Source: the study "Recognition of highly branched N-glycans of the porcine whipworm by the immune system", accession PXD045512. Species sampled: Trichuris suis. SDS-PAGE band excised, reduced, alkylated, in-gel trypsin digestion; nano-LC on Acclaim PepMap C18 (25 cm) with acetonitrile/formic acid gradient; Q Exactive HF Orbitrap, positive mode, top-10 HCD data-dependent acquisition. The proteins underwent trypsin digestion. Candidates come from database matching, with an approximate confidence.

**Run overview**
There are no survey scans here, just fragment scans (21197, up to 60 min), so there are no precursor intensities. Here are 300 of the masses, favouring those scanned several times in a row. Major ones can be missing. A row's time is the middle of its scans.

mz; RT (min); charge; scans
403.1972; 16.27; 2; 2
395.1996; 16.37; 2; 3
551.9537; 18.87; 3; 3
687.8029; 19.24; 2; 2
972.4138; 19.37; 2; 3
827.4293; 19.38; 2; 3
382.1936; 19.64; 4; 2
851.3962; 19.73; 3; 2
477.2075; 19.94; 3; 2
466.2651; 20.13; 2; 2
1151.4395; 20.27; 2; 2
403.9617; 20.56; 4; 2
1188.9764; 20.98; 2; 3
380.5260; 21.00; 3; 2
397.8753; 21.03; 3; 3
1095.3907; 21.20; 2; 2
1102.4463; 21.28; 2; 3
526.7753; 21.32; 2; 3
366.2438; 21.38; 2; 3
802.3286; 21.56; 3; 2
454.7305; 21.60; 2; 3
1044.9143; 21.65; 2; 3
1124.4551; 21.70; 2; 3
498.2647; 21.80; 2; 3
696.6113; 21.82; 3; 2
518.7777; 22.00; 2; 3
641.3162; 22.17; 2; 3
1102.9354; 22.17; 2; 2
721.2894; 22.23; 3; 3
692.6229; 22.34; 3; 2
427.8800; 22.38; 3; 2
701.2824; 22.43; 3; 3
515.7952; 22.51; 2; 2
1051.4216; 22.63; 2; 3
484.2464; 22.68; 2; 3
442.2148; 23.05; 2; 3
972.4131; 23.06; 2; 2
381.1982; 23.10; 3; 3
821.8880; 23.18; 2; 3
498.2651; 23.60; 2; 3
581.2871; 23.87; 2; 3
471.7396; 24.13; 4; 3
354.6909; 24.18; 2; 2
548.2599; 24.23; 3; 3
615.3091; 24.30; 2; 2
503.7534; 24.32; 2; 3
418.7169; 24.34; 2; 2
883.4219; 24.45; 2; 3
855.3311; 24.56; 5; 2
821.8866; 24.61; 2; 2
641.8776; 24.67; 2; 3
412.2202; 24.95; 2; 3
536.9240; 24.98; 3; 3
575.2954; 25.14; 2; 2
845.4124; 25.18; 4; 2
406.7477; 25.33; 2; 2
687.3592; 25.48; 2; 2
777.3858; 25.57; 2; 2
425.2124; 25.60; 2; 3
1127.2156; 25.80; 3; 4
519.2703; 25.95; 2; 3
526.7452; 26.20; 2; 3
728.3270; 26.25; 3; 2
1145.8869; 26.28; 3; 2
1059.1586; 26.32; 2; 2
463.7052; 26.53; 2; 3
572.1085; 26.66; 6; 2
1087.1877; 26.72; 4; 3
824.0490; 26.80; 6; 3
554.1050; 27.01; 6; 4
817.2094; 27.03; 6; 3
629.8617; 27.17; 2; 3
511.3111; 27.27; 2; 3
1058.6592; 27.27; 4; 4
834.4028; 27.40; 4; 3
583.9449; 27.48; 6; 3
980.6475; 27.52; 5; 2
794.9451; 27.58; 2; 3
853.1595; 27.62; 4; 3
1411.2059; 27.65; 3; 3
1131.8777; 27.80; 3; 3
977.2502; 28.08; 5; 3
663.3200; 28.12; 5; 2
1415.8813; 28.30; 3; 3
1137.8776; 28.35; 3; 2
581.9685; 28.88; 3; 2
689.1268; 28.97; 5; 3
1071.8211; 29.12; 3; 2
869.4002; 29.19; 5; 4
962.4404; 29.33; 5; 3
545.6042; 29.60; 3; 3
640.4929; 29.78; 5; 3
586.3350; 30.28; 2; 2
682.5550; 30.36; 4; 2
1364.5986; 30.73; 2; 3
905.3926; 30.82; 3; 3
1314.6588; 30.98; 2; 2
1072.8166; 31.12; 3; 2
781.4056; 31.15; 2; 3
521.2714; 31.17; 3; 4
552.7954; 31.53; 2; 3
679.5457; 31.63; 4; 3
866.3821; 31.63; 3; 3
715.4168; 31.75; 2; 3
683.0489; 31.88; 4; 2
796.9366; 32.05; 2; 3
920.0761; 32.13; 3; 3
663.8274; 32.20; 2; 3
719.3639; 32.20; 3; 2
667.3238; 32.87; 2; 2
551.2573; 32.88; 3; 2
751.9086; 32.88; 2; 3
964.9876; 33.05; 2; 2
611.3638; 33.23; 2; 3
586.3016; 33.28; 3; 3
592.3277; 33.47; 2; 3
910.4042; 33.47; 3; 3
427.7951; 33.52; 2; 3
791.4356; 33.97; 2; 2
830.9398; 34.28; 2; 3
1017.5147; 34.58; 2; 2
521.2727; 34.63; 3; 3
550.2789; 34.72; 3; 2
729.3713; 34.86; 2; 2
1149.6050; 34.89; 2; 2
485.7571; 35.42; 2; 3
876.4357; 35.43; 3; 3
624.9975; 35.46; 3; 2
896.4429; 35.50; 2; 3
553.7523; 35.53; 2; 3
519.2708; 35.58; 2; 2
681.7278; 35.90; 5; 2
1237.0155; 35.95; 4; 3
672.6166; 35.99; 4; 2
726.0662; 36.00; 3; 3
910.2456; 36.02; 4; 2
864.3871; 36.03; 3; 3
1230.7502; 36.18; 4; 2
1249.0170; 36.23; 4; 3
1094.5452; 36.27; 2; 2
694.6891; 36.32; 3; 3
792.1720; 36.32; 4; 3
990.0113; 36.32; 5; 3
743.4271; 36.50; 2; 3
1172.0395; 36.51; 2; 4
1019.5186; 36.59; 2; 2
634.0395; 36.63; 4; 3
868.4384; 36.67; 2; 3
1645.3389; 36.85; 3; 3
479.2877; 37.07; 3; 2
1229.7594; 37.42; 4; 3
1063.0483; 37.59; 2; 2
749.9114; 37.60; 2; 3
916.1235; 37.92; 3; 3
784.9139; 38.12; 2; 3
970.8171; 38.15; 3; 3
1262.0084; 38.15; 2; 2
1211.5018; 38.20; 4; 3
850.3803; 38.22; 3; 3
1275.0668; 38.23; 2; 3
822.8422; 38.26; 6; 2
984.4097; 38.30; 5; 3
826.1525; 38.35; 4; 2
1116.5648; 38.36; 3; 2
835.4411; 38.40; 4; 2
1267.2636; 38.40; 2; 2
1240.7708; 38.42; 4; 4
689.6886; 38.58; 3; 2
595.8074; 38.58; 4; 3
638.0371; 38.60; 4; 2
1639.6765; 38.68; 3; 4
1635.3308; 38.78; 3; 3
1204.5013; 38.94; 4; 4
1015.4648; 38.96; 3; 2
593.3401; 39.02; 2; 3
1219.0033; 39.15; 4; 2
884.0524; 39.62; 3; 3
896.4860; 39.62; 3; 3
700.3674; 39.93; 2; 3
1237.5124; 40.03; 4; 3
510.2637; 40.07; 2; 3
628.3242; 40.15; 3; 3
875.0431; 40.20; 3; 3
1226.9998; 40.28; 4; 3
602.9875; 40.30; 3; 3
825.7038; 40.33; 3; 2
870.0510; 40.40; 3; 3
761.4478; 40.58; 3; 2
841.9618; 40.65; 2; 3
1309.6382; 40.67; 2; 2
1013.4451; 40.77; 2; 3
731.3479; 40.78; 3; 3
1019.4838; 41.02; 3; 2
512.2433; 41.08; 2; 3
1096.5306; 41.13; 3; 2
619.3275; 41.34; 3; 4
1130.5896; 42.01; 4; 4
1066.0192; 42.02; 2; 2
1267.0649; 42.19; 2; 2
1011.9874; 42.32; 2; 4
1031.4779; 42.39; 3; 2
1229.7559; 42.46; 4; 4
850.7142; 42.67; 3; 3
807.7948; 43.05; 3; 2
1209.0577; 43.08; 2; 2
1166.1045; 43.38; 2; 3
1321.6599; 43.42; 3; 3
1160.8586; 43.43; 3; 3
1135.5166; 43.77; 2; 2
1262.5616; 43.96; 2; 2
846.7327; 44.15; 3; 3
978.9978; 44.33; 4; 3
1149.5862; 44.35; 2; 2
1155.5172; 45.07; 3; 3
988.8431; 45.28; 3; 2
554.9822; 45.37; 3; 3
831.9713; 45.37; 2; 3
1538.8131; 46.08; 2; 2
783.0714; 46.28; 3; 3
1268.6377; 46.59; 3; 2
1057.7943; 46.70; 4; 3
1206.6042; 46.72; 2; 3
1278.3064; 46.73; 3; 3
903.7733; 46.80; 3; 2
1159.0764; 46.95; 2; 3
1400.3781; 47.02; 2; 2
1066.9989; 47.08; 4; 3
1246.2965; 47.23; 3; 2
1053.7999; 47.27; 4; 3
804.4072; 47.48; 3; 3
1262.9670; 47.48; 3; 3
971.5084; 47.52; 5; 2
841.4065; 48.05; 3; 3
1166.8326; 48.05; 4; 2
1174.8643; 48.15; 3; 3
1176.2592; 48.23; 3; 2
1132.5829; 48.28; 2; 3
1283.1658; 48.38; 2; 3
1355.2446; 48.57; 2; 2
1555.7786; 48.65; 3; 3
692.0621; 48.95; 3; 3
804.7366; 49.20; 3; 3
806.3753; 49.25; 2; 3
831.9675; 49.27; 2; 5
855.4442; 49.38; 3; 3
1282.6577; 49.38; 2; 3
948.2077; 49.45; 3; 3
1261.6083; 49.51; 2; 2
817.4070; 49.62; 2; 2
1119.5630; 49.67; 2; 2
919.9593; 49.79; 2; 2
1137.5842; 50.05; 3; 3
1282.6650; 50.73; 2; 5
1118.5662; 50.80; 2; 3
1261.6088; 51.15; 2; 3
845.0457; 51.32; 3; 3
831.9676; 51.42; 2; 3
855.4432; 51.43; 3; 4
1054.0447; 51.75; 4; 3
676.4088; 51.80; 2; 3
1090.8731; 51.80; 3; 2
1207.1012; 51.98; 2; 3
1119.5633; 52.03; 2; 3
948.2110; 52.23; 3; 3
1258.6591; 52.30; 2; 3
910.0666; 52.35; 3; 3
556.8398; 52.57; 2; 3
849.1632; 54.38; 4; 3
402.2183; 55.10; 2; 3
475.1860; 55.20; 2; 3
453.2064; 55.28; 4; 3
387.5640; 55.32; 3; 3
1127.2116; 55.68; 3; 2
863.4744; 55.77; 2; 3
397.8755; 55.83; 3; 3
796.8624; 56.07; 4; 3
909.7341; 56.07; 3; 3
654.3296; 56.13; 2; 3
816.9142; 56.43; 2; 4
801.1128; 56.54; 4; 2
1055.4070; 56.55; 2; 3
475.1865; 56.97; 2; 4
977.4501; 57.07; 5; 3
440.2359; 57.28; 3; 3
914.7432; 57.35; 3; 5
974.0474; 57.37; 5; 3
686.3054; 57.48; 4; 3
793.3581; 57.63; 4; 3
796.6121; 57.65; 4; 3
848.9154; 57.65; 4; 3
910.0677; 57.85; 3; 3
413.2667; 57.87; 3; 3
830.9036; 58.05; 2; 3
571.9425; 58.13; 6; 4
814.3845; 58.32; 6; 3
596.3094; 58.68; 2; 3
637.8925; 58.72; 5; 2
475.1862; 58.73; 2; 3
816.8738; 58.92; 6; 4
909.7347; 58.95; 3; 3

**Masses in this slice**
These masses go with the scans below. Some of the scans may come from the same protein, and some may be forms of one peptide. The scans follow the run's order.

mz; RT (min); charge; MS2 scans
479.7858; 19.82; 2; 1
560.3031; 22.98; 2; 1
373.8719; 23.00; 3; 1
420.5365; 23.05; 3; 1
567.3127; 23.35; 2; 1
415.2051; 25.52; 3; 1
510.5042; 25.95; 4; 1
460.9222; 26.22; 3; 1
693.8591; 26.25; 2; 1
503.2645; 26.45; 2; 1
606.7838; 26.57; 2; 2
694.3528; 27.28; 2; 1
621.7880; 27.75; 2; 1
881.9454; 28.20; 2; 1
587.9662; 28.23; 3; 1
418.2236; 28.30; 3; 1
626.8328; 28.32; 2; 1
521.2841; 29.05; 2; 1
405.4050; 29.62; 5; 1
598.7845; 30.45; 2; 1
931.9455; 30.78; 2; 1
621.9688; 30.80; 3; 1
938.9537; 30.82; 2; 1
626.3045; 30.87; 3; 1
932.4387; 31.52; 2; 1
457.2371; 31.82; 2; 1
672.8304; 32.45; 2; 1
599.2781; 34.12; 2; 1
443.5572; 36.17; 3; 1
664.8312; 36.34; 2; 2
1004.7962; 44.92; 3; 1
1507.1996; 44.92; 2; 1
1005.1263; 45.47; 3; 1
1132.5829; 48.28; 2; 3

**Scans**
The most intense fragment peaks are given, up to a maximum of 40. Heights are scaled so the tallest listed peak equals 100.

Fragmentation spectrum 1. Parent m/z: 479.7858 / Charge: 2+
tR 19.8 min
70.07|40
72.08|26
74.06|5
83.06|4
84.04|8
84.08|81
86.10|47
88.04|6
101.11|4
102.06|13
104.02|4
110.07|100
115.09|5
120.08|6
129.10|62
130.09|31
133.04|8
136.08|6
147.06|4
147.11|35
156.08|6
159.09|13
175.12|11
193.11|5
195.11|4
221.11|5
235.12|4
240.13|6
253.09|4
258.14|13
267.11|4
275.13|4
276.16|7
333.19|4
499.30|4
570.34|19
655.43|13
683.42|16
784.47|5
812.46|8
Proposed sequence: RIQTAIEK
Estimated confidence: 0.99
Assignments:
74.06,Imm-T
84.04,Imm-E-H2O
84.08,Imm-K-NH3
86.10,Imm-L/I
101.11,Imm-K
102.06,Imm-E
129.10,y1-H2O+
130.09,y1-NH3+
147.11,y1+
258.14,y2-H2O+
276.16,y2+
499.30,b4+
570.34,b5+
655.43,a6+
683.42,b6+
784.47,a7+
812.46,b7+

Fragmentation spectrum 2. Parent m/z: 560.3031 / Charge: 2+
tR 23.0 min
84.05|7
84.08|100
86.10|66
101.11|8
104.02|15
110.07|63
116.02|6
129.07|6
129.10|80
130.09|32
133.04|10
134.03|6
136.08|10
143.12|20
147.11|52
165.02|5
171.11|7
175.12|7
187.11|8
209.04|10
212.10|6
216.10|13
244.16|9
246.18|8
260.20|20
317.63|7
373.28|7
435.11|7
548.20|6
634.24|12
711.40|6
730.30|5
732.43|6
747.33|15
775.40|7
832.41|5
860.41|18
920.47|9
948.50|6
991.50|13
Proposed sequence: KAC[Carbamidomethyl]NC[Carbamidomethyl]LLLK
Estimated confidence: 0.99
Assignments:
84.08,Imm-K-NH3
86.10,Imm-L/I
101.11,a1+
129.10,y1-H2O+
130.09,y1-NH3+
133.04,Imm-C(cam)
147.11,y1+
260.20,y2+
317.63,b5++
373.28,y3+
435.11,internal-C[Carbamidomethyl]NC[Carbamidomethyl]
548.20,internal-C[Carbamidomethyl]NC[Carbamidomethyl]L
634.24,b5+
730.30,b6-NH3+
747.33,b6+
832.41,a7+
860.41,b7+
920.47,y7+
991.50,y8+

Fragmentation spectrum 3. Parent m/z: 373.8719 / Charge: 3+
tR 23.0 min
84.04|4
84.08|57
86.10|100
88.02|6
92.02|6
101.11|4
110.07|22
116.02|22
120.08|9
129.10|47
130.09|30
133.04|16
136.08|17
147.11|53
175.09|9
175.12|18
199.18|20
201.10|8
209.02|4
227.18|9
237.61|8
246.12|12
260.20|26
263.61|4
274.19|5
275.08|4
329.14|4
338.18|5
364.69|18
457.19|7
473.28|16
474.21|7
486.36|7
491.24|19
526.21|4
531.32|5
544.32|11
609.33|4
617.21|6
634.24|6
The same neutral mass as scan 2, in a different charge state and at about the same time. Shared peaks include that scan's b5+, y1+ and y2+.
Proposed sequence: KAC[Carbamidomethyl]NC[Carbamidomethyl]LLLK
Estimated confidence: 0.99
Assignments:
84.08,Imm-K-NH3
86.10,Imm-L/I
101.11,a1+
129.10,y1-H2O+
130.09,y1-NH3+
133.04,Imm-C(cam)
147.11,y1+
237.61,b4++
260.20,y2+
457.19,b4-NH3+
474.21,b4+
486.36,y4+
617.21,b5-NH3+
634.24,b5+

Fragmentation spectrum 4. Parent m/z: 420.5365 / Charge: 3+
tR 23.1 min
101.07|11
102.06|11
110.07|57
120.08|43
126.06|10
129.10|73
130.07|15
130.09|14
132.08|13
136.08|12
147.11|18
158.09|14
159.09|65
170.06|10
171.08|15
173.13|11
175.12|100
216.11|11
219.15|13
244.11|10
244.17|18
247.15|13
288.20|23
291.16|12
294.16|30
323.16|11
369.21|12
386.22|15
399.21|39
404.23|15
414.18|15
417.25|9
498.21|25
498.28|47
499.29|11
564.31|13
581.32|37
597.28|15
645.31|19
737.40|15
Proposed sequence: QSGWGVM[Oxidation]VSHR
Estimated confidence: 0.90
Assignments:
101.07,a1+
110.07,Imm-H
158.09,y1-NH3+
159.09,Imm-W
175.12,y1+
216.11,internal-GW-CO
244.11,internal-GW
291.16,y5-CH4SO++
323.16,y5++
399.21,y3+
498.21,b5-H2O+
498.28,y4+
581.32,y5-CH4SO+
597.28,b6-H2O+
645.31,y5+
737.40,y7-CH4SO+

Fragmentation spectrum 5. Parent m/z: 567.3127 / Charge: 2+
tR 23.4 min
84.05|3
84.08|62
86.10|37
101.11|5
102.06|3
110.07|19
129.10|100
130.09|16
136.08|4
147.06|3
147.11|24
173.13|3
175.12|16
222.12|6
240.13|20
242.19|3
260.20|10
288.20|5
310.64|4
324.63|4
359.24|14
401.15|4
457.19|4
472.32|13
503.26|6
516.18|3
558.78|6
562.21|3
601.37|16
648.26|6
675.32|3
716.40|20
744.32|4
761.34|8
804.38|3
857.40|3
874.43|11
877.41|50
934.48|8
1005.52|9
Compared with scan 3, the neutral mass is about 14.02 Da heavier. Recurring here: scan 3's y1+ and y2+. Moved by the same mass: that scan's b5+ to 648.26.
Proposed sequence: KAC[Carbamidomethyl]NC[Propionamide]LLLK
Estimated confidence: 0.75
Assignments:
84.08,Imm-K-NH3
86.10,Imm-L/I
101.11,a1+
129.10,y1-H2O+
130.09,y1-NH3+
147.11,y1+
242.19,y2-H2O+
260.20,y2+
324.63,b5++
457.19,b4-NH3+
648.26,b5+
744.32,b6-NH3+
761.34,b6+
857.40,b7-NH3+
874.43,b7+
934.48,y7+
1005.52,y8+

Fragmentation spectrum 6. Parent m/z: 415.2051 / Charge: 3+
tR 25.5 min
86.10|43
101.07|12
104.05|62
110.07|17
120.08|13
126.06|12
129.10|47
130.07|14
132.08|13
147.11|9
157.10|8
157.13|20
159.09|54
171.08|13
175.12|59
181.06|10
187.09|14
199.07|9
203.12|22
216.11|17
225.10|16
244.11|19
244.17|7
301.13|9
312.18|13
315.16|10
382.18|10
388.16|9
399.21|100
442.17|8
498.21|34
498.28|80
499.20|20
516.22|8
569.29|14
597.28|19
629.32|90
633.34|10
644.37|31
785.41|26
Compared with scan 4, this peptide measures about 15.99 Da lighter. Shared peaks include that scan's y1+, y3+ and y4+. Shifted by that mass, divided by the ion's charge: scan 4's y5+ to 629.32, y5++ to 315.16.
Proposed sequence: QSGWGVMVSHR
Estimated confidence: 0.99
Assignments:
101.07,a1+
104.05,Imm-M
110.07,Imm-H
129.10,internal-GV-CO
157.10,internal-GV
159.09,Imm-W
175.12,y1+
199.07,b2-NH3+
216.11,internal-GW-CO
225.10,internal-SH
244.11,internal-GW
301.13,internal-GWG
312.18,y2+
315.16,y5++
382.18,y3-NH3+
388.16,internal-SGWG
399.21,y3+
442.17,b4-NH3+
498.21,b5-H2O+
498.28,y4+
516.22,b5+
597.28,b6-H2O+
629.32,y5+
785.41,y7+

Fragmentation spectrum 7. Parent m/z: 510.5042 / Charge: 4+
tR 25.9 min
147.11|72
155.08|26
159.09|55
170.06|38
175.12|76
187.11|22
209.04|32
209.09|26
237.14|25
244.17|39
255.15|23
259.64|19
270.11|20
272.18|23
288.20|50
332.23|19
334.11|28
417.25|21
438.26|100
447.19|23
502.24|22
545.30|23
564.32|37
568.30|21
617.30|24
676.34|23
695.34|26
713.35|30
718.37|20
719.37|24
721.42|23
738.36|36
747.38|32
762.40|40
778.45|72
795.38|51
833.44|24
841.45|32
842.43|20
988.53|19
Proposed sequence: IAM[Oxidation]DVAASEFFKEHDGKK
Estimated confidence: 0.99
Assignments:
147.11,y1+
332.23,y3+
334.11,internal-AM[Oxidation]D
447.19,b4+
568.30,y9++
617.30,b6+
676.34,y11++
695.34,y6-H2O+
713.35,y6+
738.36,y13-H2O++
747.38,y13++
841.45,y7+
988.53,y8+

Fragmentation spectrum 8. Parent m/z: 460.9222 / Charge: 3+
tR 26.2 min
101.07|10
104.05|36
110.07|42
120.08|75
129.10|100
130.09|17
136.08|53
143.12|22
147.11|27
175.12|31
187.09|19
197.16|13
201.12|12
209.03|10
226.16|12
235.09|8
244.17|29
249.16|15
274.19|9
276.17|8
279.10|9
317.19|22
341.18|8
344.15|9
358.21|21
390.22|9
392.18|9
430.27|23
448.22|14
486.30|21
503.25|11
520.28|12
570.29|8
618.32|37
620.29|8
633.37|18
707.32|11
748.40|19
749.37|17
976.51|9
Proposed sequence: KLYDLDFKNPK
Estimated confidence: 0.99
Assignments:
120.08,Imm-F
129.10,y1-H2O+
130.09,y1-NH3+
136.08,Imm-Y
147.11,y1+
226.16,y2-H2O+
244.17,y2+
276.17,internal-FK
279.10,internal-YD
317.19,b5++
341.18,y3-NH3+
344.15,internal-DLD
358.21,y3+
390.22,internal-FKN
392.18,internal-LYD
486.30,y4+
503.25,b4-NH3+
520.28,b4+
570.29,y9++
618.32,y10-NH3++
748.40,b6+
976.51,y8+

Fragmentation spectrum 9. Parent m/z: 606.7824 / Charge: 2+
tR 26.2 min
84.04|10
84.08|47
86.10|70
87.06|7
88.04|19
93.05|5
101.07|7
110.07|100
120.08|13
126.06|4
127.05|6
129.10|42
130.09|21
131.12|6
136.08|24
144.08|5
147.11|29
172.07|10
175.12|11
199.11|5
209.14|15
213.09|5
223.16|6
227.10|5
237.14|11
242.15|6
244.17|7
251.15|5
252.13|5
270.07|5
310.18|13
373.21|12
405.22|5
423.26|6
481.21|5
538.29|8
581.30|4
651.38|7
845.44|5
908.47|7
Proposed sequence: NGDQM[Oxidation]LDLYK
Estimated confidence: 0.99
Assignments:
84.04,Imm-Q-NH3
84.08,Imm-K-NH3
86.10,Imm-L/I
87.06,a1+
88.04,Imm-D
101.07,Imm-Q
129.10,y1-H2O+
130.09,y1-NH3+
136.08,Imm-Y
144.08,a2+
147.11,y1+
172.07,b2+
270.07,b3-NH3+
310.18,y2+
423.26,y3+
538.29,y4+
651.38,y5+

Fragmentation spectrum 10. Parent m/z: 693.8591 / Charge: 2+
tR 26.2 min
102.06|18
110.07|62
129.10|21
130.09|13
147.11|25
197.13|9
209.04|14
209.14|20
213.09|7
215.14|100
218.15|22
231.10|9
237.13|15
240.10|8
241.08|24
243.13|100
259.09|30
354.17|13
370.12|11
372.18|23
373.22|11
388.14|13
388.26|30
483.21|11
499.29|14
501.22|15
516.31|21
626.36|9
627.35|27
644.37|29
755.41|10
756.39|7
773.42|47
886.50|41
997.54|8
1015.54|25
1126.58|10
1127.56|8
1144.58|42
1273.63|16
Proposed sequence: IEEELEQQGLAK
Estimated confidence: 0.99
Assignments:
102.06,Imm-E
129.10,y1-H2O+
130.09,y1-NH3+
147.11,y1+
215.14,a2+
218.15,y2+
231.10,internal-EE-CO
241.08,internal-EE-H2O
243.13,b2+
259.09,internal-EE
354.17,b3-H2O+
370.12,internal-EEE-H2O
372.18,b3+
388.14,internal-EEE
388.26,y4+
483.21,b4-H2O+
499.29,y5-NH3+
501.22,b4+
516.31,y5+
627.35,y6-NH3+
644.37,y6+
755.41,y7-H2O+
756.39,y7-NH3+
773.42,y7+
886.50,y8+
997.54,y9-H2O+
1015.54,y9+
1126.58,y10-H2O+
1127.56,y10-NH3+
1144.58,y10+
1273.63,y11+

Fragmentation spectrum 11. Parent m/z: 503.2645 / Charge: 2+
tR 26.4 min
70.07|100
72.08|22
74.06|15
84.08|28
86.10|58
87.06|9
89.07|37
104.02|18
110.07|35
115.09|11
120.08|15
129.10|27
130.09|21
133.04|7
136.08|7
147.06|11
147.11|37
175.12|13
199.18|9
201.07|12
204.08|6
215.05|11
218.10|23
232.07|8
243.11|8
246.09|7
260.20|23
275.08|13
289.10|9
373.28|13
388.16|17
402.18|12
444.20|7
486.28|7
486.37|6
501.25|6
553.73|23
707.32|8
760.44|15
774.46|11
Against scan 2, this peptide measures about 114.08 Da lighter. The peaks in common include scan 2's y1+, y2+ and y3+.
Proposed sequence: AC[Carbamidomethyl]NC[Propionamide]LLLK
Estimated confidence: 0.75
Assignments:
84.08,Imm-K-NH3
86.10,Imm-L/I
87.06,Imm-N
129.10,y1-H2O+
130.09,y1-NH3+
133.04,Imm-C(cam)
147.11,y1+
204.08,a2+
232.07,b2+
260.20,y2+
373.28,y3+
402.18,internal-NC[Propionamide]L
486.37,y4+
774.46,y6+

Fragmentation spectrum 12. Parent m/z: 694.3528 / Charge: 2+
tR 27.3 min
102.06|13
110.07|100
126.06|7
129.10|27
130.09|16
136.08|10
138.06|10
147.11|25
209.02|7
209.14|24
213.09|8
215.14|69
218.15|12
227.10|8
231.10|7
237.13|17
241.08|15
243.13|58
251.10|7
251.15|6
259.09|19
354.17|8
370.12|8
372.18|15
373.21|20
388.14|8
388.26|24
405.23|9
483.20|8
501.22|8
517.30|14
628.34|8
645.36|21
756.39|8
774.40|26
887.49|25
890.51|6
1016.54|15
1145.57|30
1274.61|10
Relative to scan 10, the neutral mass is about 0.99 Da heavier. The peaks in common include scan 10's b2+, b3+, b4+, y1+, y2+ and y4+. Shifted by that mass: scan 10's y5+ to 517.30, y6+ to 645.36, y7+ to 774.40, y8+ to 887.49, y10+ to 1145.57.
Proposed sequence: IEEELEQQ[Deamidated]GLAK
Estimated confidence: 0.98
Assignments:
102.06,Imm-E
129.10,y1-H2O+
130.09,y1-NH3+
147.11,y1+
215.14,a2+
218.15,y2+
231.10,internal-EE-CO
241.08,internal-EE-H2O
243.13,b2+
259.09,internal-EE
354.17,b3-H2O+
370.12,internal-EEE-H2O
372.18,b3+
388.14,internal-EEE
388.26,y4+
483.20,b4-H2O+
501.22,b4+
517.30,y5+
628.34,y6-NH3+
645.36,y6+
756.39,y7-H2O+
774.40,y7+
887.49,y8+
1145.57,y10+
1274.61,y11+

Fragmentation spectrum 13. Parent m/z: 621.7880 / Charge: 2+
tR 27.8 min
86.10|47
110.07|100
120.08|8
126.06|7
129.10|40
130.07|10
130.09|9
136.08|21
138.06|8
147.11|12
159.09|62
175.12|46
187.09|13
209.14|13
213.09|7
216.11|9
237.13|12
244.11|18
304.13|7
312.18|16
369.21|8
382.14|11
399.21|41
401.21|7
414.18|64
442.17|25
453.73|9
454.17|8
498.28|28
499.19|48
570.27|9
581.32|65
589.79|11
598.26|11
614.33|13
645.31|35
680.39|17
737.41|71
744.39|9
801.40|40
Against scan 4, this peptide measures about 17.03 Da lighter. The peaks in common include scan 4's y1+, y3+, y4+ and y5+.
Proposed sequence: [Gln->pyro-Glu]-QSGWGVM[Oxidation]VSHR
Estimated confidence: 0.99
Assignments:
110.07,Imm-H
159.09,Imm-W
175.12,y1+
216.11,internal-GW-CO
244.11,internal-GW
304.13,internal-GVM[Oxidation]
312.18,y2+
369.21,y7-CH4SO++
399.21,y3+
401.21,y7++
414.18,a4+
442.17,b4+
498.28,y4+
499.19,b5+
570.27,a6+
581.32,y5-CH4SO+
589.79,precursor-CH4SO++
598.26,b6+
645.31,y5+
680.39,y6-CH4SO+
737.41,y7-CH4SO+
744.39,y6+
801.40,y7+

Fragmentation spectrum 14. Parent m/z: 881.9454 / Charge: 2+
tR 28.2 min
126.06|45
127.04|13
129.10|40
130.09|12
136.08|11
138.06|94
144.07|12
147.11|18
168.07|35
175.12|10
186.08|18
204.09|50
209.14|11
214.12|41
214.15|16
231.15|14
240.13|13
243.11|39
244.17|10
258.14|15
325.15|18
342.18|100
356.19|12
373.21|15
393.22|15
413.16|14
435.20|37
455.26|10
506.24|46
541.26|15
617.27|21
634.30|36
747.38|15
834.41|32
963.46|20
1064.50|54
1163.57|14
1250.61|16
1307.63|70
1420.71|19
Proposed sequence: VNQIGSVTESIQAC[Carbamidomethyl]QK isolated at M+1
Estimated confidence: 0.99
Assignments:
129.10,y1-H2O+
130.09,y1-NH3+
147.11,y1+
214.12,b2+
243.11,internal-NQ
258.14,y2-NH3+
325.15,b3-NH3+
342.18,b3+
356.19,internal-NQI
435.20,y3+
455.26,b4+
506.24,y4+
617.27,y5-NH3+
634.30,y5+
747.38,y6+
834.41,y7+
963.46,y8+
1064.50,y9+
1163.57,y10+
1250.61,y11+
1307.63,y12+
1420.71,y13+

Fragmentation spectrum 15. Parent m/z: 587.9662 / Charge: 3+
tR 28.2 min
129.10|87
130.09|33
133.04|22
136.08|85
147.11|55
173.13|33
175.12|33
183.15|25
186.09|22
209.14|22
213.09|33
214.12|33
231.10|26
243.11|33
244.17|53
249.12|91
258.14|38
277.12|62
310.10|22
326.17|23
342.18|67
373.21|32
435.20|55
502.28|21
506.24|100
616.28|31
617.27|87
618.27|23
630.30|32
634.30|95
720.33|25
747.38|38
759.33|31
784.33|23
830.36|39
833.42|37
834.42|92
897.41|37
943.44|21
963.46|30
Proposed sequence: VNQIGSVTESIQAC[Carbamidomethyl]QK
Estimated confidence: 0.99
Assignments:
129.10,y1-H2O+
130.09,y1-NH3+
133.04,Imm-C(cam)
147.11,y1+
213.09,internal-TE-H2O
214.12,b2+
231.10,internal-TE
243.11,internal-NQ
258.14,y2-NH3+
342.18,b3+
435.20,y3+
506.24,y4+
617.27,y5-NH3+
634.30,y5+
747.38,y6+
834.42,y7+
963.46,y8+

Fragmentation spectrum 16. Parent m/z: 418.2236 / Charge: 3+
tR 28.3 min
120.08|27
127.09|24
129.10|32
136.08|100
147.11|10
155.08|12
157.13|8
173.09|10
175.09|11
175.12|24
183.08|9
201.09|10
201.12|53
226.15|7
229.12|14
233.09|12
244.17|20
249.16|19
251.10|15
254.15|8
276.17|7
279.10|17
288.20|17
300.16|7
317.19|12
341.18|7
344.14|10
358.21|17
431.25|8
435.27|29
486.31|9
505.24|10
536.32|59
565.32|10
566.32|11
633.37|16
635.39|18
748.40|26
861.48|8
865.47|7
Relative to scan 8, this peptide measures about 128.10 Da lighter. Recurring here: scan 8's y1+, y2+, y3+ and y4+.
Proposed sequence: LYDLDFKNPK
Estimated confidence: 0.99
Assignments:
120.08,Imm-F
129.10,y1-H2O+
136.08,Imm-Y
147.11,y1+
226.15,y2-H2O+
244.17,y2+
249.16,a2+
317.19,y5++
341.18,y3-NH3+
344.14,internal-DLD
358.21,y3+
431.25,y7++
486.31,y4+
505.24,internal-DFKN
633.37,y5+
748.40,y6+
861.48,y7+

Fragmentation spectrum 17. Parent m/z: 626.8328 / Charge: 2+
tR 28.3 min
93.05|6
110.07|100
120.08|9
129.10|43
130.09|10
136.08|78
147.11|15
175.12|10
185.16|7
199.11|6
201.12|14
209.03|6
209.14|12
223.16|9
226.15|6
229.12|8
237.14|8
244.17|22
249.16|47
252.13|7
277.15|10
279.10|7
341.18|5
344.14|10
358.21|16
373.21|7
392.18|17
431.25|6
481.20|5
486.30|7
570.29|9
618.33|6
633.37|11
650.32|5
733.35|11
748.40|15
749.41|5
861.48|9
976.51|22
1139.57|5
The same neutral mass as scan 16, in a different charge state and at about the same time. The peaks in common include scan 16's y1+, y2+, y3+, y4+, y5+, y6+, y7+ and y7++.
Proposed sequence: LYDLDFKNPK
Estimated confidence: 0.99
Assignments:
120.08,Imm-F
129.10,y1-H2O+
130.09,y1-NH3+
136.08,Imm-Y
147.11,y1+
201.12,internal-DL-CO
226.15,y2-H2O+
229.12,internal-DL
244.17,y2+
249.16,a2+
277.15,b2+
279.10,internal-YD
341.18,y3-NH3+
344.14,internal-DLD
358.21,y3+
392.18,b3+
431.25,y7++
486.30,y4+
570.29,y9++
633.37,y5+
748.40,y6+
861.48,y7+
976.51,y8+
1139.57,y9+

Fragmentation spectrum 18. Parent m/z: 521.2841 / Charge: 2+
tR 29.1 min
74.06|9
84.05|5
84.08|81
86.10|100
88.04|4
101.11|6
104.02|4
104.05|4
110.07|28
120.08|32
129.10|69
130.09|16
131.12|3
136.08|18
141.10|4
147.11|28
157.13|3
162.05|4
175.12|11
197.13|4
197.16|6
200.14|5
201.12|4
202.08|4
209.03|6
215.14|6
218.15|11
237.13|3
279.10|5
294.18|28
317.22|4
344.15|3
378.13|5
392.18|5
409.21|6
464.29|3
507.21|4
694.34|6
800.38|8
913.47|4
Proposed sequence: KLYDLDFK
Estimated confidence: 0.99
Assignments:
84.08,Imm-K-NH3
86.10,Imm-L/I
88.04,Imm-D
101.11,a1+
120.08,Imm-F
129.10,y1-H2O+
130.09,y1-NH3+
136.08,Imm-Y
147.11,y1+
279.10,internal-YD
294.18,y2+
344.15,internal-DLD
392.18,y3-NH3+
409.21,y3+
507.21,internal-YDLD
800.38,y6+
913.47,y7+

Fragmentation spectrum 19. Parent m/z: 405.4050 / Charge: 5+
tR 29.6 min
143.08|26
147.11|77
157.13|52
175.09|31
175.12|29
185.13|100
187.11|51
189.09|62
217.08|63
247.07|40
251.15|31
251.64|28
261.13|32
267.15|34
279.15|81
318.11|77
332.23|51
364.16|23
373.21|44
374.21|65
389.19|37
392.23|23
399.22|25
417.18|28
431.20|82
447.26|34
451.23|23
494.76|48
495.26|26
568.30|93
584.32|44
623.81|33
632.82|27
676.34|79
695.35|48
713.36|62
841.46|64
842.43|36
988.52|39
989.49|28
Relative to scan 7, the neutral mass is about 16.00 Da lighter. The peaks in common include that scan's y1+, y3+, y6+, y7+, y8+, y9++ and y11++. Moved by the same mass: scan 7's b4+ to 431.20.
Proposed sequence: IAMDVAASEFFKEHDGKK
Estimated confidence: 0.99
Assignments:
143.08,internal-AA
147.11,y1+
157.13,a2+
185.13,b2+
189.09,internal-SE-CO
217.08,internal-SE
247.07,internal-MD
318.11,internal-AMD
332.23,y3+
417.18,internal-AMDV
431.20,b4+
447.26,y4+
451.23,y11+++
494.76,y8++
568.30,y9++
584.32,y5+
623.81,y10-H2O++
632.82,y10++
676.34,y11++
695.35,y6-H2O+
713.36,y6+
841.46,y7+
988.52,y8+

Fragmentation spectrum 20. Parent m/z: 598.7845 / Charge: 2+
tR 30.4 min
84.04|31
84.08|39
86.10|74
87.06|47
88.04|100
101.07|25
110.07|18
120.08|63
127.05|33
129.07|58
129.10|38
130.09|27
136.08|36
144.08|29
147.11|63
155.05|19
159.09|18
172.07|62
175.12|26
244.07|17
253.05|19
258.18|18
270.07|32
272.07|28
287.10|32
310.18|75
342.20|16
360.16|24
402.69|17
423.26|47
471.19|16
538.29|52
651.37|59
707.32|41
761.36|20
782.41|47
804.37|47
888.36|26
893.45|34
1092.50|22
Against scan 9, this peptide measures about 16.00 Da lighter. Recurring here: that scan's b2+, y1+, y2+, y3+, y4+ and y5+.
Proposed sequence: NGDQMLDLYK
Estimated confidence: 0.99
Assignments:
84.04,Imm-Q-NH3
84.08,Imm-K-NH3
86.10,Imm-L/I
87.06,a1+
88.04,Imm-D
101.07,Imm-Q
129.10,y1-H2O+
130.09,y1-NH3+
136.08,Imm-Y
144.08,a2+
147.11,y1+
155.05,b2-NH3+
172.07,b2+
270.07,b3-NH3+
287.10,b3+
310.18,y2+
342.20,internal-LDL
360.16,internal-MLD
423.26,y3+
538.29,y4+
651.37,y5+
782.41,y6+
893.45,y7-NH3+

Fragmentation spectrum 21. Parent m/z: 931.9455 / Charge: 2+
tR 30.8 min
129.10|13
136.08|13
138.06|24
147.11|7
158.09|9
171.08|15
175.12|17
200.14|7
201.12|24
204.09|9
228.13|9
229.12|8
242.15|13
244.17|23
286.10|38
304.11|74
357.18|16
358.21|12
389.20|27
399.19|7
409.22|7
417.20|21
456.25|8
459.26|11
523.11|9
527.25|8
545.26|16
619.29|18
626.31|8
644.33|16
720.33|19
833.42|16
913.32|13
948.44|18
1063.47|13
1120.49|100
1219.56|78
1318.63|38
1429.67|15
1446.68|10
Proposed sequence: STDIQVVGDDLTC[Carbamidomethyl]TNPK
Estimated confidence: 0.99
Assignments:
129.10,y1-H2O+
147.11,y1+
171.08,b2-H2O+
200.14,internal-QV-CO
201.12,internal-DI-CO
228.13,internal-QV
229.12,internal-DI
242.15,internal-IQ
244.17,y2+
286.10,b3-H2O+
304.11,b3+
357.18,internal-DIQ
358.21,y3+
389.20,a4+
399.19,b4-H2O+
417.20,b4+
456.25,internal-DIQV
459.26,y4+
527.25,b5-H2O+
545.26,b5+
619.29,y5+
626.31,b6-H2O+
644.33,b6+
720.33,y6+
833.42,y7+
948.44,y8+
1063.47,y9+
1120.49,y10+
1219.56,y11+
1318.63,y12+
1429.67,y13-NH3+
1446.68,y13+

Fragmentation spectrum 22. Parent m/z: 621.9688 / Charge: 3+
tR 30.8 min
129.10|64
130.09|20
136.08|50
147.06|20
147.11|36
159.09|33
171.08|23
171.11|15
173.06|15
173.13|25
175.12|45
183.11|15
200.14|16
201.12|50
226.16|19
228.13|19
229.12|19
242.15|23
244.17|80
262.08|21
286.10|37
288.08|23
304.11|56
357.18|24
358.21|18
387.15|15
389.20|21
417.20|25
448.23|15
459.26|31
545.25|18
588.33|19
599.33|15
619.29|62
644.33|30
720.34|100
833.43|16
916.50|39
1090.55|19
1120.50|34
Proposed sequence: STDIQVVGDDLTC[Carbamidomethyl]TNPK isolated at M+1
Estimated confidence: 0.99
Assignments:
129.10,y1-H2O+
130.09,y1-NH3+
147.11,y1+
171.08,b2-H2O+
173.06,internal-GD
200.14,internal-QV-CO
201.12,internal-DI-CO
226.16,y2-H2O+
228.13,internal-QV
229.12,internal-DI
242.15,internal-IQ
244.17,y2+
262.08,internal-TC[Carbamidomethyl]
286.10,b3-H2O+
288.08,internal-GDD
304.11,b3+
357.18,internal-DIQ
358.21,y3+
387.15,internal-VGDD
389.20,a4+
417.20,b4+
459.26,y4+
619.29,y5+
644.33,b6+
720.34,y6+
833.43,y7+
1120.50,y10+

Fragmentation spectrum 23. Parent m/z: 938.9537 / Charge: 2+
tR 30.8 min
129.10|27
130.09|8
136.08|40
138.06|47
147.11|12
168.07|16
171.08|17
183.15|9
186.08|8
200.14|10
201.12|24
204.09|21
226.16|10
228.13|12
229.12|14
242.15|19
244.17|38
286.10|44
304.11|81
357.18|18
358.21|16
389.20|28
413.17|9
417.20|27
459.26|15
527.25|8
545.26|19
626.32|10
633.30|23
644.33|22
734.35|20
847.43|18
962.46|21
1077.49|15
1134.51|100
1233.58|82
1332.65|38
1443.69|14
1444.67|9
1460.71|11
Against scan 21, this peptide measures about 14.02 Da heavier. Shared peaks include that scan's b3+, b4+, b5+, b6+, y1+, y2+, y3+ and y4+. Moved by the same mass: that scan's y5+ to 633.30, y6+ to 734.35, y7+ to 847.43, y8+ to 962.46, y9+ to 1077.49.
Proposed sequence: STDIQVVGDDLTC[Propionamide]TNPK
Estimated confidence: 0.90
Assignments:
129.10,y1-H2O+
130.09,y1-NH3+
147.11,y1+
171.08,b2-H2O+
200.14,internal-QV-CO
201.12,internal-DI-CO
226.16,y2-H2O+
228.13,internal-QV
229.12,internal-DI
242.15,internal-IQ
244.17,y2+
286.10,b3-H2O+
304.11,b3+
357.18,internal-DIQ
358.21,y3+
389.20,a4+
417.20,b4+
459.26,y4+
527.25,b5-H2O+
545.26,b5+
626.32,b6-H2O+
633.30,y5+
644.33,b6+
734.35,y6+
847.43,y7+
962.46,y8+
1077.49,y9+
1134.51,y10+
1233.58,y11+
1332.65,y12+
1443.69,y13-NH3+
1460.71,y13+

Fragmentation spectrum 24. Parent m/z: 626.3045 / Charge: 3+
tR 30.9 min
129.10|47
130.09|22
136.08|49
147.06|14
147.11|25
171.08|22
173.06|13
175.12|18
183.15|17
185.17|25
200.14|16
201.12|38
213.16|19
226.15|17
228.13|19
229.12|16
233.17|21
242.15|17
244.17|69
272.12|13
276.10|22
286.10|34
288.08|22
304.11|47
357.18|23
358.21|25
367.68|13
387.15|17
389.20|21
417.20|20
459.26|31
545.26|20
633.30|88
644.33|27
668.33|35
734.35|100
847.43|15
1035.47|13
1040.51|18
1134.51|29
Same neutral mass as scan 23, at another charge and at about the same time. Recurring here: that scan's y1+, y2+, y3+, y4+, y5+, y6+, y7+ and y10+.
Proposed sequence: STDIQVVGDDLTC[Propionamide]TNPK
Estimated confidence: 0.90
Assignments:
129.10,y1-H2O+
130.09,y1-NH3+
147.11,y1+
171.08,b2-H2O+
173.06,internal-GD
200.14,internal-QV-CO
201.12,internal-DI-CO
226.15,y2-H2O+
228.13,internal-QV
229.12,internal-DI
242.15,internal-IQ
244.17,y2+
272.12,internal-VGD
276.10,internal-TC[Propionamide]
286.10,b3-H2O+
288.08,internal-GDD
304.11,b3+
357.18,internal-DIQ
358.21,y3+
367.68,y6++
387.15,internal-VGDD
389.20,a4+
417.20,b4+
459.26,y4+
545.26,b5+
633.30,y5+
644.33,b6+
734.35,y6+
847.43,y7+
1134.51,y10+

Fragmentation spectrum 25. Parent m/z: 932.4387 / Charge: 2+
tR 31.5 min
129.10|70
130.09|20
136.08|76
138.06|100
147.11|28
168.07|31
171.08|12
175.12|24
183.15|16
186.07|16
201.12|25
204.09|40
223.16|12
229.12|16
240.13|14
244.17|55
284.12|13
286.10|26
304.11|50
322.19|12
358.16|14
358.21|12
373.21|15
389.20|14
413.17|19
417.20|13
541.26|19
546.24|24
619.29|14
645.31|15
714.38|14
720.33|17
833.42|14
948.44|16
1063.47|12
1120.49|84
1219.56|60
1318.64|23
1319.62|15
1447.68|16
Compared with scan 21, this peptide measures about 0.99 Da heavier. The peaks in common include scan 21's y5+, y6+, y7+, y8+, y9+, y10+, y11+ and y12+. Shifted by that mass: that scan's b5+ to 546.24, b6+ to 645.31, y13+ to 1447.68.
Proposed sequence: STDIQ[Deamidated]VVGDDLTC[Carbamidomethyl]TNPK
Estimated confidence: 0.99
Assignments:
129.10,y1-H2O+
130.09,y1-NH3+
147.11,y1+
171.08,b2-H2O+
201.12,internal-DI-CO
229.12,internal-DI
244.17,y2+
286.10,b3-H2O+
304.11,b3+
358.16,internal-DIQ[Deamidated]
358.21,y3+
389.20,a4+
417.20,b4+
546.24,b5+
619.29,y5+
645.31,b6+
720.33,y6+
833.42,y7+
948.44,y8+
1063.47,y9+
1120.49,y10+
1219.56,y11+
1318.64,y12+
1447.68,y13+

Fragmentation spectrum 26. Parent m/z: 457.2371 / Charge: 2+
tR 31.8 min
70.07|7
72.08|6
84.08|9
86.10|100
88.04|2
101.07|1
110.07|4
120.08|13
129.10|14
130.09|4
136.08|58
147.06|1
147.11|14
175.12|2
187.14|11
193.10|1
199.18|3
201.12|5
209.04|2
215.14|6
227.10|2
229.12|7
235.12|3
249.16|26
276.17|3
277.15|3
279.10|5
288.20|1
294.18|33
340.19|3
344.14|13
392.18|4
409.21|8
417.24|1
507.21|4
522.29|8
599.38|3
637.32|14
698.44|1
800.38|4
Relative to scan 18, the neutral mass is about 128.09 Da lighter. The peaks in common include scan 18's y1+, y2+, y3+ and y6+.
Proposed sequence: LYDLDFK
Estimated confidence: 0.99
Assignments:
84.08,Imm-K-NH3
86.10,Imm-L/I
88.04,Imm-D
120.08,Imm-F
129.10,y1-H2O+
130.09,y1-NH3+
136.08,Imm-Y
147.11,y1+
201.12,internal-DL-CO
229.12,internal-DL
249.16,a2+
276.17,y2-H2O+
277.15,b2+
279.10,internal-YD
294.18,y2+
344.14,internal-DLD
392.18,b3+
409.21,y3+
507.21,internal-YDLD
522.29,y4+
637.32,y5+
800.38,y6+

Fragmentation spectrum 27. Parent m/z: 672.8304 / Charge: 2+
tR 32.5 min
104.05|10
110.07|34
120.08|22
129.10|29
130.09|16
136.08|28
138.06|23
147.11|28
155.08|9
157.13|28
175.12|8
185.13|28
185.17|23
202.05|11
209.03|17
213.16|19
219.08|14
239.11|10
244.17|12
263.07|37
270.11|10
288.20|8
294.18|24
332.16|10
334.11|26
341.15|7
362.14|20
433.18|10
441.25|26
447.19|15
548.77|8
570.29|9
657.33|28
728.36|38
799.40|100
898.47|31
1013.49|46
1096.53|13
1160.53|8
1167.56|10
Against scan 7, the neutral mass is about 694.34 Da lighter. The peaks in common include scan 7's b4+ and y1+. Moved by the same mass: scan 7's y8+ to 294.18 (y2+ here).
Proposed sequence: IAM[Oxidation]DVAASEFFK
Estimated confidence: 0.99
Assignments:
104.05,Imm-M
120.08,Imm-F
129.10,y1-H2O+
130.09,y1-NH3+
147.11,y1+
157.13,a2+
185.13,b2+
219.08,internal-AM[Oxidation]
263.07,internal-M[Oxidation]D
294.18,y2+
332.16,b3+
334.11,internal-AM[Oxidation]D
362.14,internal-M[Oxidation]DV
433.18,internal-AM[Oxidation]DV
441.25,y3+
447.19,b4+
570.29,y4+
657.33,y5+
728.36,y6+
799.40,y7+
898.47,y8+
1013.49,y9+
1096.53,y10-CH4SO+
1160.53,y10+
1167.56,y11-CH4SO+

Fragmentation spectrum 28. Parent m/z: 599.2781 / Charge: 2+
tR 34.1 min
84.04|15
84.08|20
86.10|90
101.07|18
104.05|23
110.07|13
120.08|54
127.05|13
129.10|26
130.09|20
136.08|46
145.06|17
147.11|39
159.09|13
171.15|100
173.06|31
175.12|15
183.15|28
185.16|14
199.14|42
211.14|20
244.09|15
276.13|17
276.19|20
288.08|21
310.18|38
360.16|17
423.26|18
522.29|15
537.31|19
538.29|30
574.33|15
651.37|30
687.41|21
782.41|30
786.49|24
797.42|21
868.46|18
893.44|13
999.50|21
Against scan 20, the neutral mass is about 0.99 Da heavier. The peaks in common include scan 20's y1+, y2+, y3+, y4+, y5+ and y6+. Shifted by that mass: scan 20's b2+ to 173.06, b3+ to 288.08.
Proposed sequence: N[Deamidated]GDQMLDLYK
Estimated confidence: 0.98
Assignments:
84.04,Imm-Q-NH3
84.08,Imm-K-NH3
86.10,Imm-L/I
101.07,Imm-Q
104.05,Imm-M
129.10,y1-H2O+
130.09,y1-NH3+
136.08,Imm-Y
145.06,a2+
147.11,y1+
173.06,b2+
244.09,internal-DQ
288.08,b3+
310.18,y2+
360.16,internal-MLD
423.26,y3+
538.29,y4+
651.37,y5+
782.41,y6+
893.44,y7-NH3+

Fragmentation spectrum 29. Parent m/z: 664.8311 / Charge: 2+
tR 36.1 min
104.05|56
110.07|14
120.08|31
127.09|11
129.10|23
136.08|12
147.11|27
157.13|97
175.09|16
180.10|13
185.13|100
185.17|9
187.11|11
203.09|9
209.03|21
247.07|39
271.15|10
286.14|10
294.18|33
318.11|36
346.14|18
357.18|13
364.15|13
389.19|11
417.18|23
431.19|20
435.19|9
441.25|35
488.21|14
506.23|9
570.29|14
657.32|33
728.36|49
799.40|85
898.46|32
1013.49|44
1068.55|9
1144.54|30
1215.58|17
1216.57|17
Against scan 27, this peptide measures about 16.00 Da lighter. Shared peaks include scan 27's y2+, y3+, y4+, y5+, y6+, y7+, y8+ and y9+. Shifted by that mass: scan 27's b4+ to 431.19, y10+ to 1144.54.
Proposed sequence: IAMDVAASEFFK
Estimated confidence: 0.99
Assignments:
104.05,Imm-M
120.08,Imm-F
129.10,y1-H2O+
147.11,y1+
157.13,a2+
175.09,internal-AM-CO
185.13,b2+
203.09,internal-AM
247.07,internal-MD
286.14,internal-DVA
294.18,y2+
318.11,internal-AMD
346.14,internal-MDV
357.18,internal-DVAA
364.15,internal-SEF
417.18,internal-AMDV
431.19,b4+
435.19,internal-ASEF
441.25,y3+
570.29,y4+
657.32,y5+
728.36,y6+
799.40,y7+
898.46,y8+
1013.49,y9+
1144.54,y10+
1215.58,y11+

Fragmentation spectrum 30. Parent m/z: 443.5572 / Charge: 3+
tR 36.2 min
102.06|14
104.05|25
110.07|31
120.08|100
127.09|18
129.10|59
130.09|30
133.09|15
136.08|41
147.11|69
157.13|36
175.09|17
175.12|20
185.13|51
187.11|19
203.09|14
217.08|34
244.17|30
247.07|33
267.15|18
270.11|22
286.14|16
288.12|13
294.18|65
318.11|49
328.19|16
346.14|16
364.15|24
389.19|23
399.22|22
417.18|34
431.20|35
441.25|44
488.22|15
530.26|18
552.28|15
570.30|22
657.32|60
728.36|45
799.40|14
The same neutral mass as scan 29, at another charge and at about the same time. Shared peaks include scan 29's b4+, y1+, y2+, y3+, y4+, y5+, y6+ and y7+.
Proposed sequence: IAMDVAASEFFK
Estimated confidence: 0.99
Assignments:
102.06,Imm-E
104.05,Imm-M
120.08,Imm-F
129.10,y1-H2O+
130.09,y1-NH3+
147.11,y1+
157.13,a2+
175.09,internal-AM-CO
185.13,b2+
203.09,internal-AM
217.08,internal-SE
247.07,internal-MD
270.11,internal-ASE-H2O
286.14,internal-DVA
288.12,internal-ASE
294.18,y2+
318.11,internal-AMD
346.14,internal-MDV
364.15,internal-SEF
417.18,internal-AMDV
431.20,b4+
441.25,y3+
530.26,b5+
552.28,y4-H2O+
570.30,y4+
657.32,y5+
728.36,y6+
799.40,y7+

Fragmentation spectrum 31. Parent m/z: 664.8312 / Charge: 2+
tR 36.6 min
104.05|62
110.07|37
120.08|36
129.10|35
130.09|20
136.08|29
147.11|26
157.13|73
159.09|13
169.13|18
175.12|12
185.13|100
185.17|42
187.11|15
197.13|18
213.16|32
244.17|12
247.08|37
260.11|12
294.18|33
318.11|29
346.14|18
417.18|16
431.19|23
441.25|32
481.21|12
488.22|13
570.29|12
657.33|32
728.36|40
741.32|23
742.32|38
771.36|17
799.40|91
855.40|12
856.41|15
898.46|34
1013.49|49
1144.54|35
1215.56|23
The same precursor as scan 29. Shared peaks include scan 29's y4+, y5+, y6+, y7+, y8+, y9+, y10+ and y11+.
Proposed sequence: IAMDVAASEFFK
Estimated confidence: 0.99
Assignments:
104.05,Imm-M
120.08,Imm-F
129.10,y1-H2O+
130.09,y1-NH3+
147.11,y1+
157.13,a2+
185.13,b2+
247.08,internal-MD
294.18,y2+
318.11,internal-AMD
346.14,internal-MDV
417.18,internal-AMDV
431.19,b4+
441.25,y3+
570.29,y4+
657.33,y5+
728.36,y6+
799.40,y7+
898.46,y8+
1013.49,y9+
1144.54,y10+
1215.56,y11+

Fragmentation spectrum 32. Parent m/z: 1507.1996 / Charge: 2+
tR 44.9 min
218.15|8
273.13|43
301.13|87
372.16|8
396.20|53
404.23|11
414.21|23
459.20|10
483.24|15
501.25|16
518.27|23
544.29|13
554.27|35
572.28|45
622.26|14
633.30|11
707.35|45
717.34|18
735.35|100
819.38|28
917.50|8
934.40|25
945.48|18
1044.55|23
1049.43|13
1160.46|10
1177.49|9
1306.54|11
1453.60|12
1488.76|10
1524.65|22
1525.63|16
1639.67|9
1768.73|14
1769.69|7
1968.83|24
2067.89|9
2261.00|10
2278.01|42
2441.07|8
Proposed sequence: HYLSAYPIVSIEDAFEQDDWDNWAK isolated at M+1
Estimated confidence: 0.99
Assignments:
218.15,y2+
273.13,a2+
301.13,b2+
372.16,internal-NWA
396.20,b3-H2O+
404.23,y3+
414.21,b3+
483.24,b4-H2O+
501.25,b4+
518.27,y4+
544.29,a5+
554.27,b5-H2O+
572.28,b5+
633.30,y5+
707.35,a6+
717.34,b6-H2O+
735.35,b6+
819.38,y6+
934.40,y7+
945.48,b8+
1044.55,b9+
1049.43,y8+
1160.46,y9-NH3+
1177.49,y9+
1306.54,y10+
1453.60,y11+
1524.65,y12+
1639.67,y13+
1768.73,y14+
1968.83,y16+
2067.89,y17+
2261.00,y19-NH3+
2278.01,y19+
2441.07,y20+

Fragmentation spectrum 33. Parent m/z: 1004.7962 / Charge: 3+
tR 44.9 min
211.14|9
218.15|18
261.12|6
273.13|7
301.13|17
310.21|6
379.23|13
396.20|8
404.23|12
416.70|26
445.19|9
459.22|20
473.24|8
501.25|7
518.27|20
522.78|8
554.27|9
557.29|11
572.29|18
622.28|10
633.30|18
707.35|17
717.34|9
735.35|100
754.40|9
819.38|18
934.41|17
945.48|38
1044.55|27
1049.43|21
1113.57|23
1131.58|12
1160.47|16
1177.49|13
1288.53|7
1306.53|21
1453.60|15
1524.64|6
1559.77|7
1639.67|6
Proposed sequence: HYLSAYPIVSIEDAFEQDDWDNWAK
Estimated confidence: 0.99
Assignments:
211.14,internal-PI
218.15,y2+
261.12,internal-YP
273.13,a2+
301.13,b2+
310.21,internal-PIV
396.20,b3-H2O+
404.23,y3+
416.70,b7++
445.19,internal-SIED
473.24,b8++
501.25,b4+
518.27,y4+
522.78,b9++
554.27,b5-H2O+
557.29,b10-H2O++
572.29,b5+
633.30,y5+
707.35,a6+
735.35,b6+
819.38,y6+
934.41,y7+
945.48,b8+
1044.55,b9+
1049.43,y8+
1113.57,b10-H2O+
1131.58,b10+
1160.47,y9-NH3+
1177.49,y9+
1288.53,y10-H2O+
1306.53,y10+
1453.60,y11+
1524.64,y12+
1559.77,b14+
1639.67,y13+

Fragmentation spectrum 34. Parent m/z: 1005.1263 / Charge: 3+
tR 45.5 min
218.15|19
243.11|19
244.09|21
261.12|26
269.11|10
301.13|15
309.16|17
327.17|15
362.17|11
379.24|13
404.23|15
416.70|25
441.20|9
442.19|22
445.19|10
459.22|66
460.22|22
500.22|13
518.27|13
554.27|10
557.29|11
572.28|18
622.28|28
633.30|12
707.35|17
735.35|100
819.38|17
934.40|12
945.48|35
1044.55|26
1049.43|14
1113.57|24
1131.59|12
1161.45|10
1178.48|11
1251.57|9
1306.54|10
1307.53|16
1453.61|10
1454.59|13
Proposed sequence: HYLSAYPIVSIEDAFEQ[Deamidated]DDWDNWAK
Estimated confidence: 0.50
Other contenders: HYLSAYPIVSIEDAFEQDDWDNWAK isolated at M+1, 0.40
Either deamidation, or the instrument picked a heavier isotope.
Assignments for the first candidate:
218.15,y2+
301.13,b2+
404.23,y3+
416.70,b7++
445.19,internal-SIED
518.27,y4+
554.27,b5-H2O+
557.29,b10-H2O++
572.28,b5+
633.30,y5+
707.35,a6+
735.35,b6+
819.38,y6+
934.40,y7+
945.48,b8+
1044.55,b9+
1049.43,y8+
1113.57,b10-H2O+
1131.59,b10+
1161.45,y9-NH3+
1178.48,y9+
1307.53,y10+
1454.59,y11+

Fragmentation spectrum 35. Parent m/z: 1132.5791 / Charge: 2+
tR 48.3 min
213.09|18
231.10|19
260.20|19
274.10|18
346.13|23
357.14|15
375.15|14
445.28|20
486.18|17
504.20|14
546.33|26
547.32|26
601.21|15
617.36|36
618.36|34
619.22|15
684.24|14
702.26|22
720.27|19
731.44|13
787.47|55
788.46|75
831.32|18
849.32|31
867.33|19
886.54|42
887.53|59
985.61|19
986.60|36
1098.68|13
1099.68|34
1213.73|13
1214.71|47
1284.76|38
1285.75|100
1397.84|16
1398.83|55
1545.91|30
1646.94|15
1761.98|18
Proposed sequence: SGETEDTFIADLVVGLATGQIK
Estimated confidence: 0.90
Assignments:
213.09,internal-ET-H2O
231.10,internal-ET
260.20,y2+
274.10,b3+
346.13,internal-TED
357.14,b4-H2O+
375.15,b4+
445.28,y4+
486.18,b5-H2O+
504.20,b5+
546.33,y5+
601.21,b6-H2O+
617.36,y6+
619.22,b6+
702.26,b7-H2O+
720.27,b7+
787.47,y8+
849.32,b8-H2O+
867.33,b8+
886.54,y9+
985.61,y10+
1098.68,y11+
1213.73,y12+
1284.76,y13+
1397.84,y14+

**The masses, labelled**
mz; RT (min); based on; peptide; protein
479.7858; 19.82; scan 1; RIQTAIEK; Enolase (A0A085LX43)
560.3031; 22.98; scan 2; KAC[Carbamidomethyl]NC[Carbamidomethyl]LLLK; Enolase (A0A085LX43)
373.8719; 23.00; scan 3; KAC[Carbamidomethyl]NC[Carbamidomethyl]LLLK; Enolase (A0A085LX43)
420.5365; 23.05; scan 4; QSGWGVM[Oxidation]VSHR; Enolase (A0A085LX43)
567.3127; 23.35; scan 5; KAC[Carbamidomethyl]NC[Propionamide]LLLK (uncertain); Enolase (A0A085LX43), if the peptide is right
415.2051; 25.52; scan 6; QSGWGVMVSHR; Enolase (A0A085LX43)
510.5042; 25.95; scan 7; IAM[Oxidation]DVAASEFFKEHDGKK; Enolase (A0A085LX43)
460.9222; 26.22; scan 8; KLYDLDFKNPK; Enolase (A0A085LX43)
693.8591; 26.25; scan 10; IEEELEQQGLAK; Enolase (A0A085LX43)
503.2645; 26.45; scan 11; AC[Carbamidomethyl]NC[Propionamide]LLLK (uncertain); Enolase (A0A085LX43), if the peptide is right
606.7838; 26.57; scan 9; NGDQM[Oxidation]LDLYK; Enolase (A0A085LX43)
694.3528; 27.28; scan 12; IEEELEQQ[Deamidated]GLAK; Enolase (A0A085LX43)
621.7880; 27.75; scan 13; [Gln->pyro-Glu]-QSGWGVM[Oxidation]VSHR; Enolase (A0A085LX43)
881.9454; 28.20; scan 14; VNQIGSVTESIQAC[Carbamidomethyl]QK isolated at M+1; Enolase (A0A085LX43)
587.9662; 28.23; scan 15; VNQIGSVTESIQAC[Carbamidomethyl]QK; Enolase (A0A085LX43)
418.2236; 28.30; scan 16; LYDLDFKNPK; Enolase (A0A085LX43)
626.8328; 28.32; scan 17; LYDLDFKNPK; Enolase (A0A085LX43)
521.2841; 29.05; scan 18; KLYDLDFK; Enolase (A0A085LX43)
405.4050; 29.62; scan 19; IAMDVAASEFFKEHDGKK; Enolase (A0A085LX43)
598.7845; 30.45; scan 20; NGDQMLDLYK; Enolase (A0A085LX43)
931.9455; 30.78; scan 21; STDIQVVGDDLTC[Carbamidomethyl]TNPK; Enolase (A0A085LX43)
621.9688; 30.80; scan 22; STDIQVVGDDLTC[Carbamidomethyl]TNPK isolated at M+1; Enolase (A0A085LX43)
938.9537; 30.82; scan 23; STDIQVVGDDLTC[Propionamide]TNPK; Enolase (A0A085LX43)
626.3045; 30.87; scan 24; STDIQVVGDDLTC[Propionamide]TNPK; Enolase (A0A085LX43)
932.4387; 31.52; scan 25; STDIQ[Deamidated]VVGDDLTC[Carbamidomethyl]TNPK; Enolase (A0A085LX43)
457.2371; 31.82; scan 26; LYDLDFK; Enolase (A0A085LX43)
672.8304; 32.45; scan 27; IAM[Oxidation]DVAASEFFK; Enolase (A0A085LX43)
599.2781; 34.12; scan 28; N[Deamidated]GDQMLDLYK; Enolase (A0A085LX43)
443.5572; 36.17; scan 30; IAMDVAASEFFK; Enolase (A0A085LX43)
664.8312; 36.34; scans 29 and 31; IAMDVAASEFFK; Enolase (A0A085LX43)
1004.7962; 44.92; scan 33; HYLSAYPIVSIEDAFEQDDWDNWAK; Enolase (A0A085LX43)
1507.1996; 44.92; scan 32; HYLSAYPIVSIEDAFEQDDWDNWAK isolated at M+1; Enolase (A0A085LX43)
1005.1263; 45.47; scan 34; HYLSAYPIVSIEDAFEQ[Deamidated]DDWDNWAK (uncertain); Enolase (A0A085LX43)
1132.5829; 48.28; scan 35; SGETEDTFIADLVVGLATGQIK; Enolase (A0A085LX43)

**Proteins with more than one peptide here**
- Scans 1, 2, 3, 4, 6, 7, 8, 9, 10, 12, 13, 14, 15, 16, 17, 18, 19, 20, 21, 22, 23, 24, 25, 26, 27, 28, 29, 30, 31, 32, 33, 34 and 35: 15 peptides of Enolase (M513_09564, A0A085LX43). These scans cover residues 308-335, 343-377, 381-430, 433-465 and 484-495 of its 506 residues. Scans 5 and 11 may belong here too.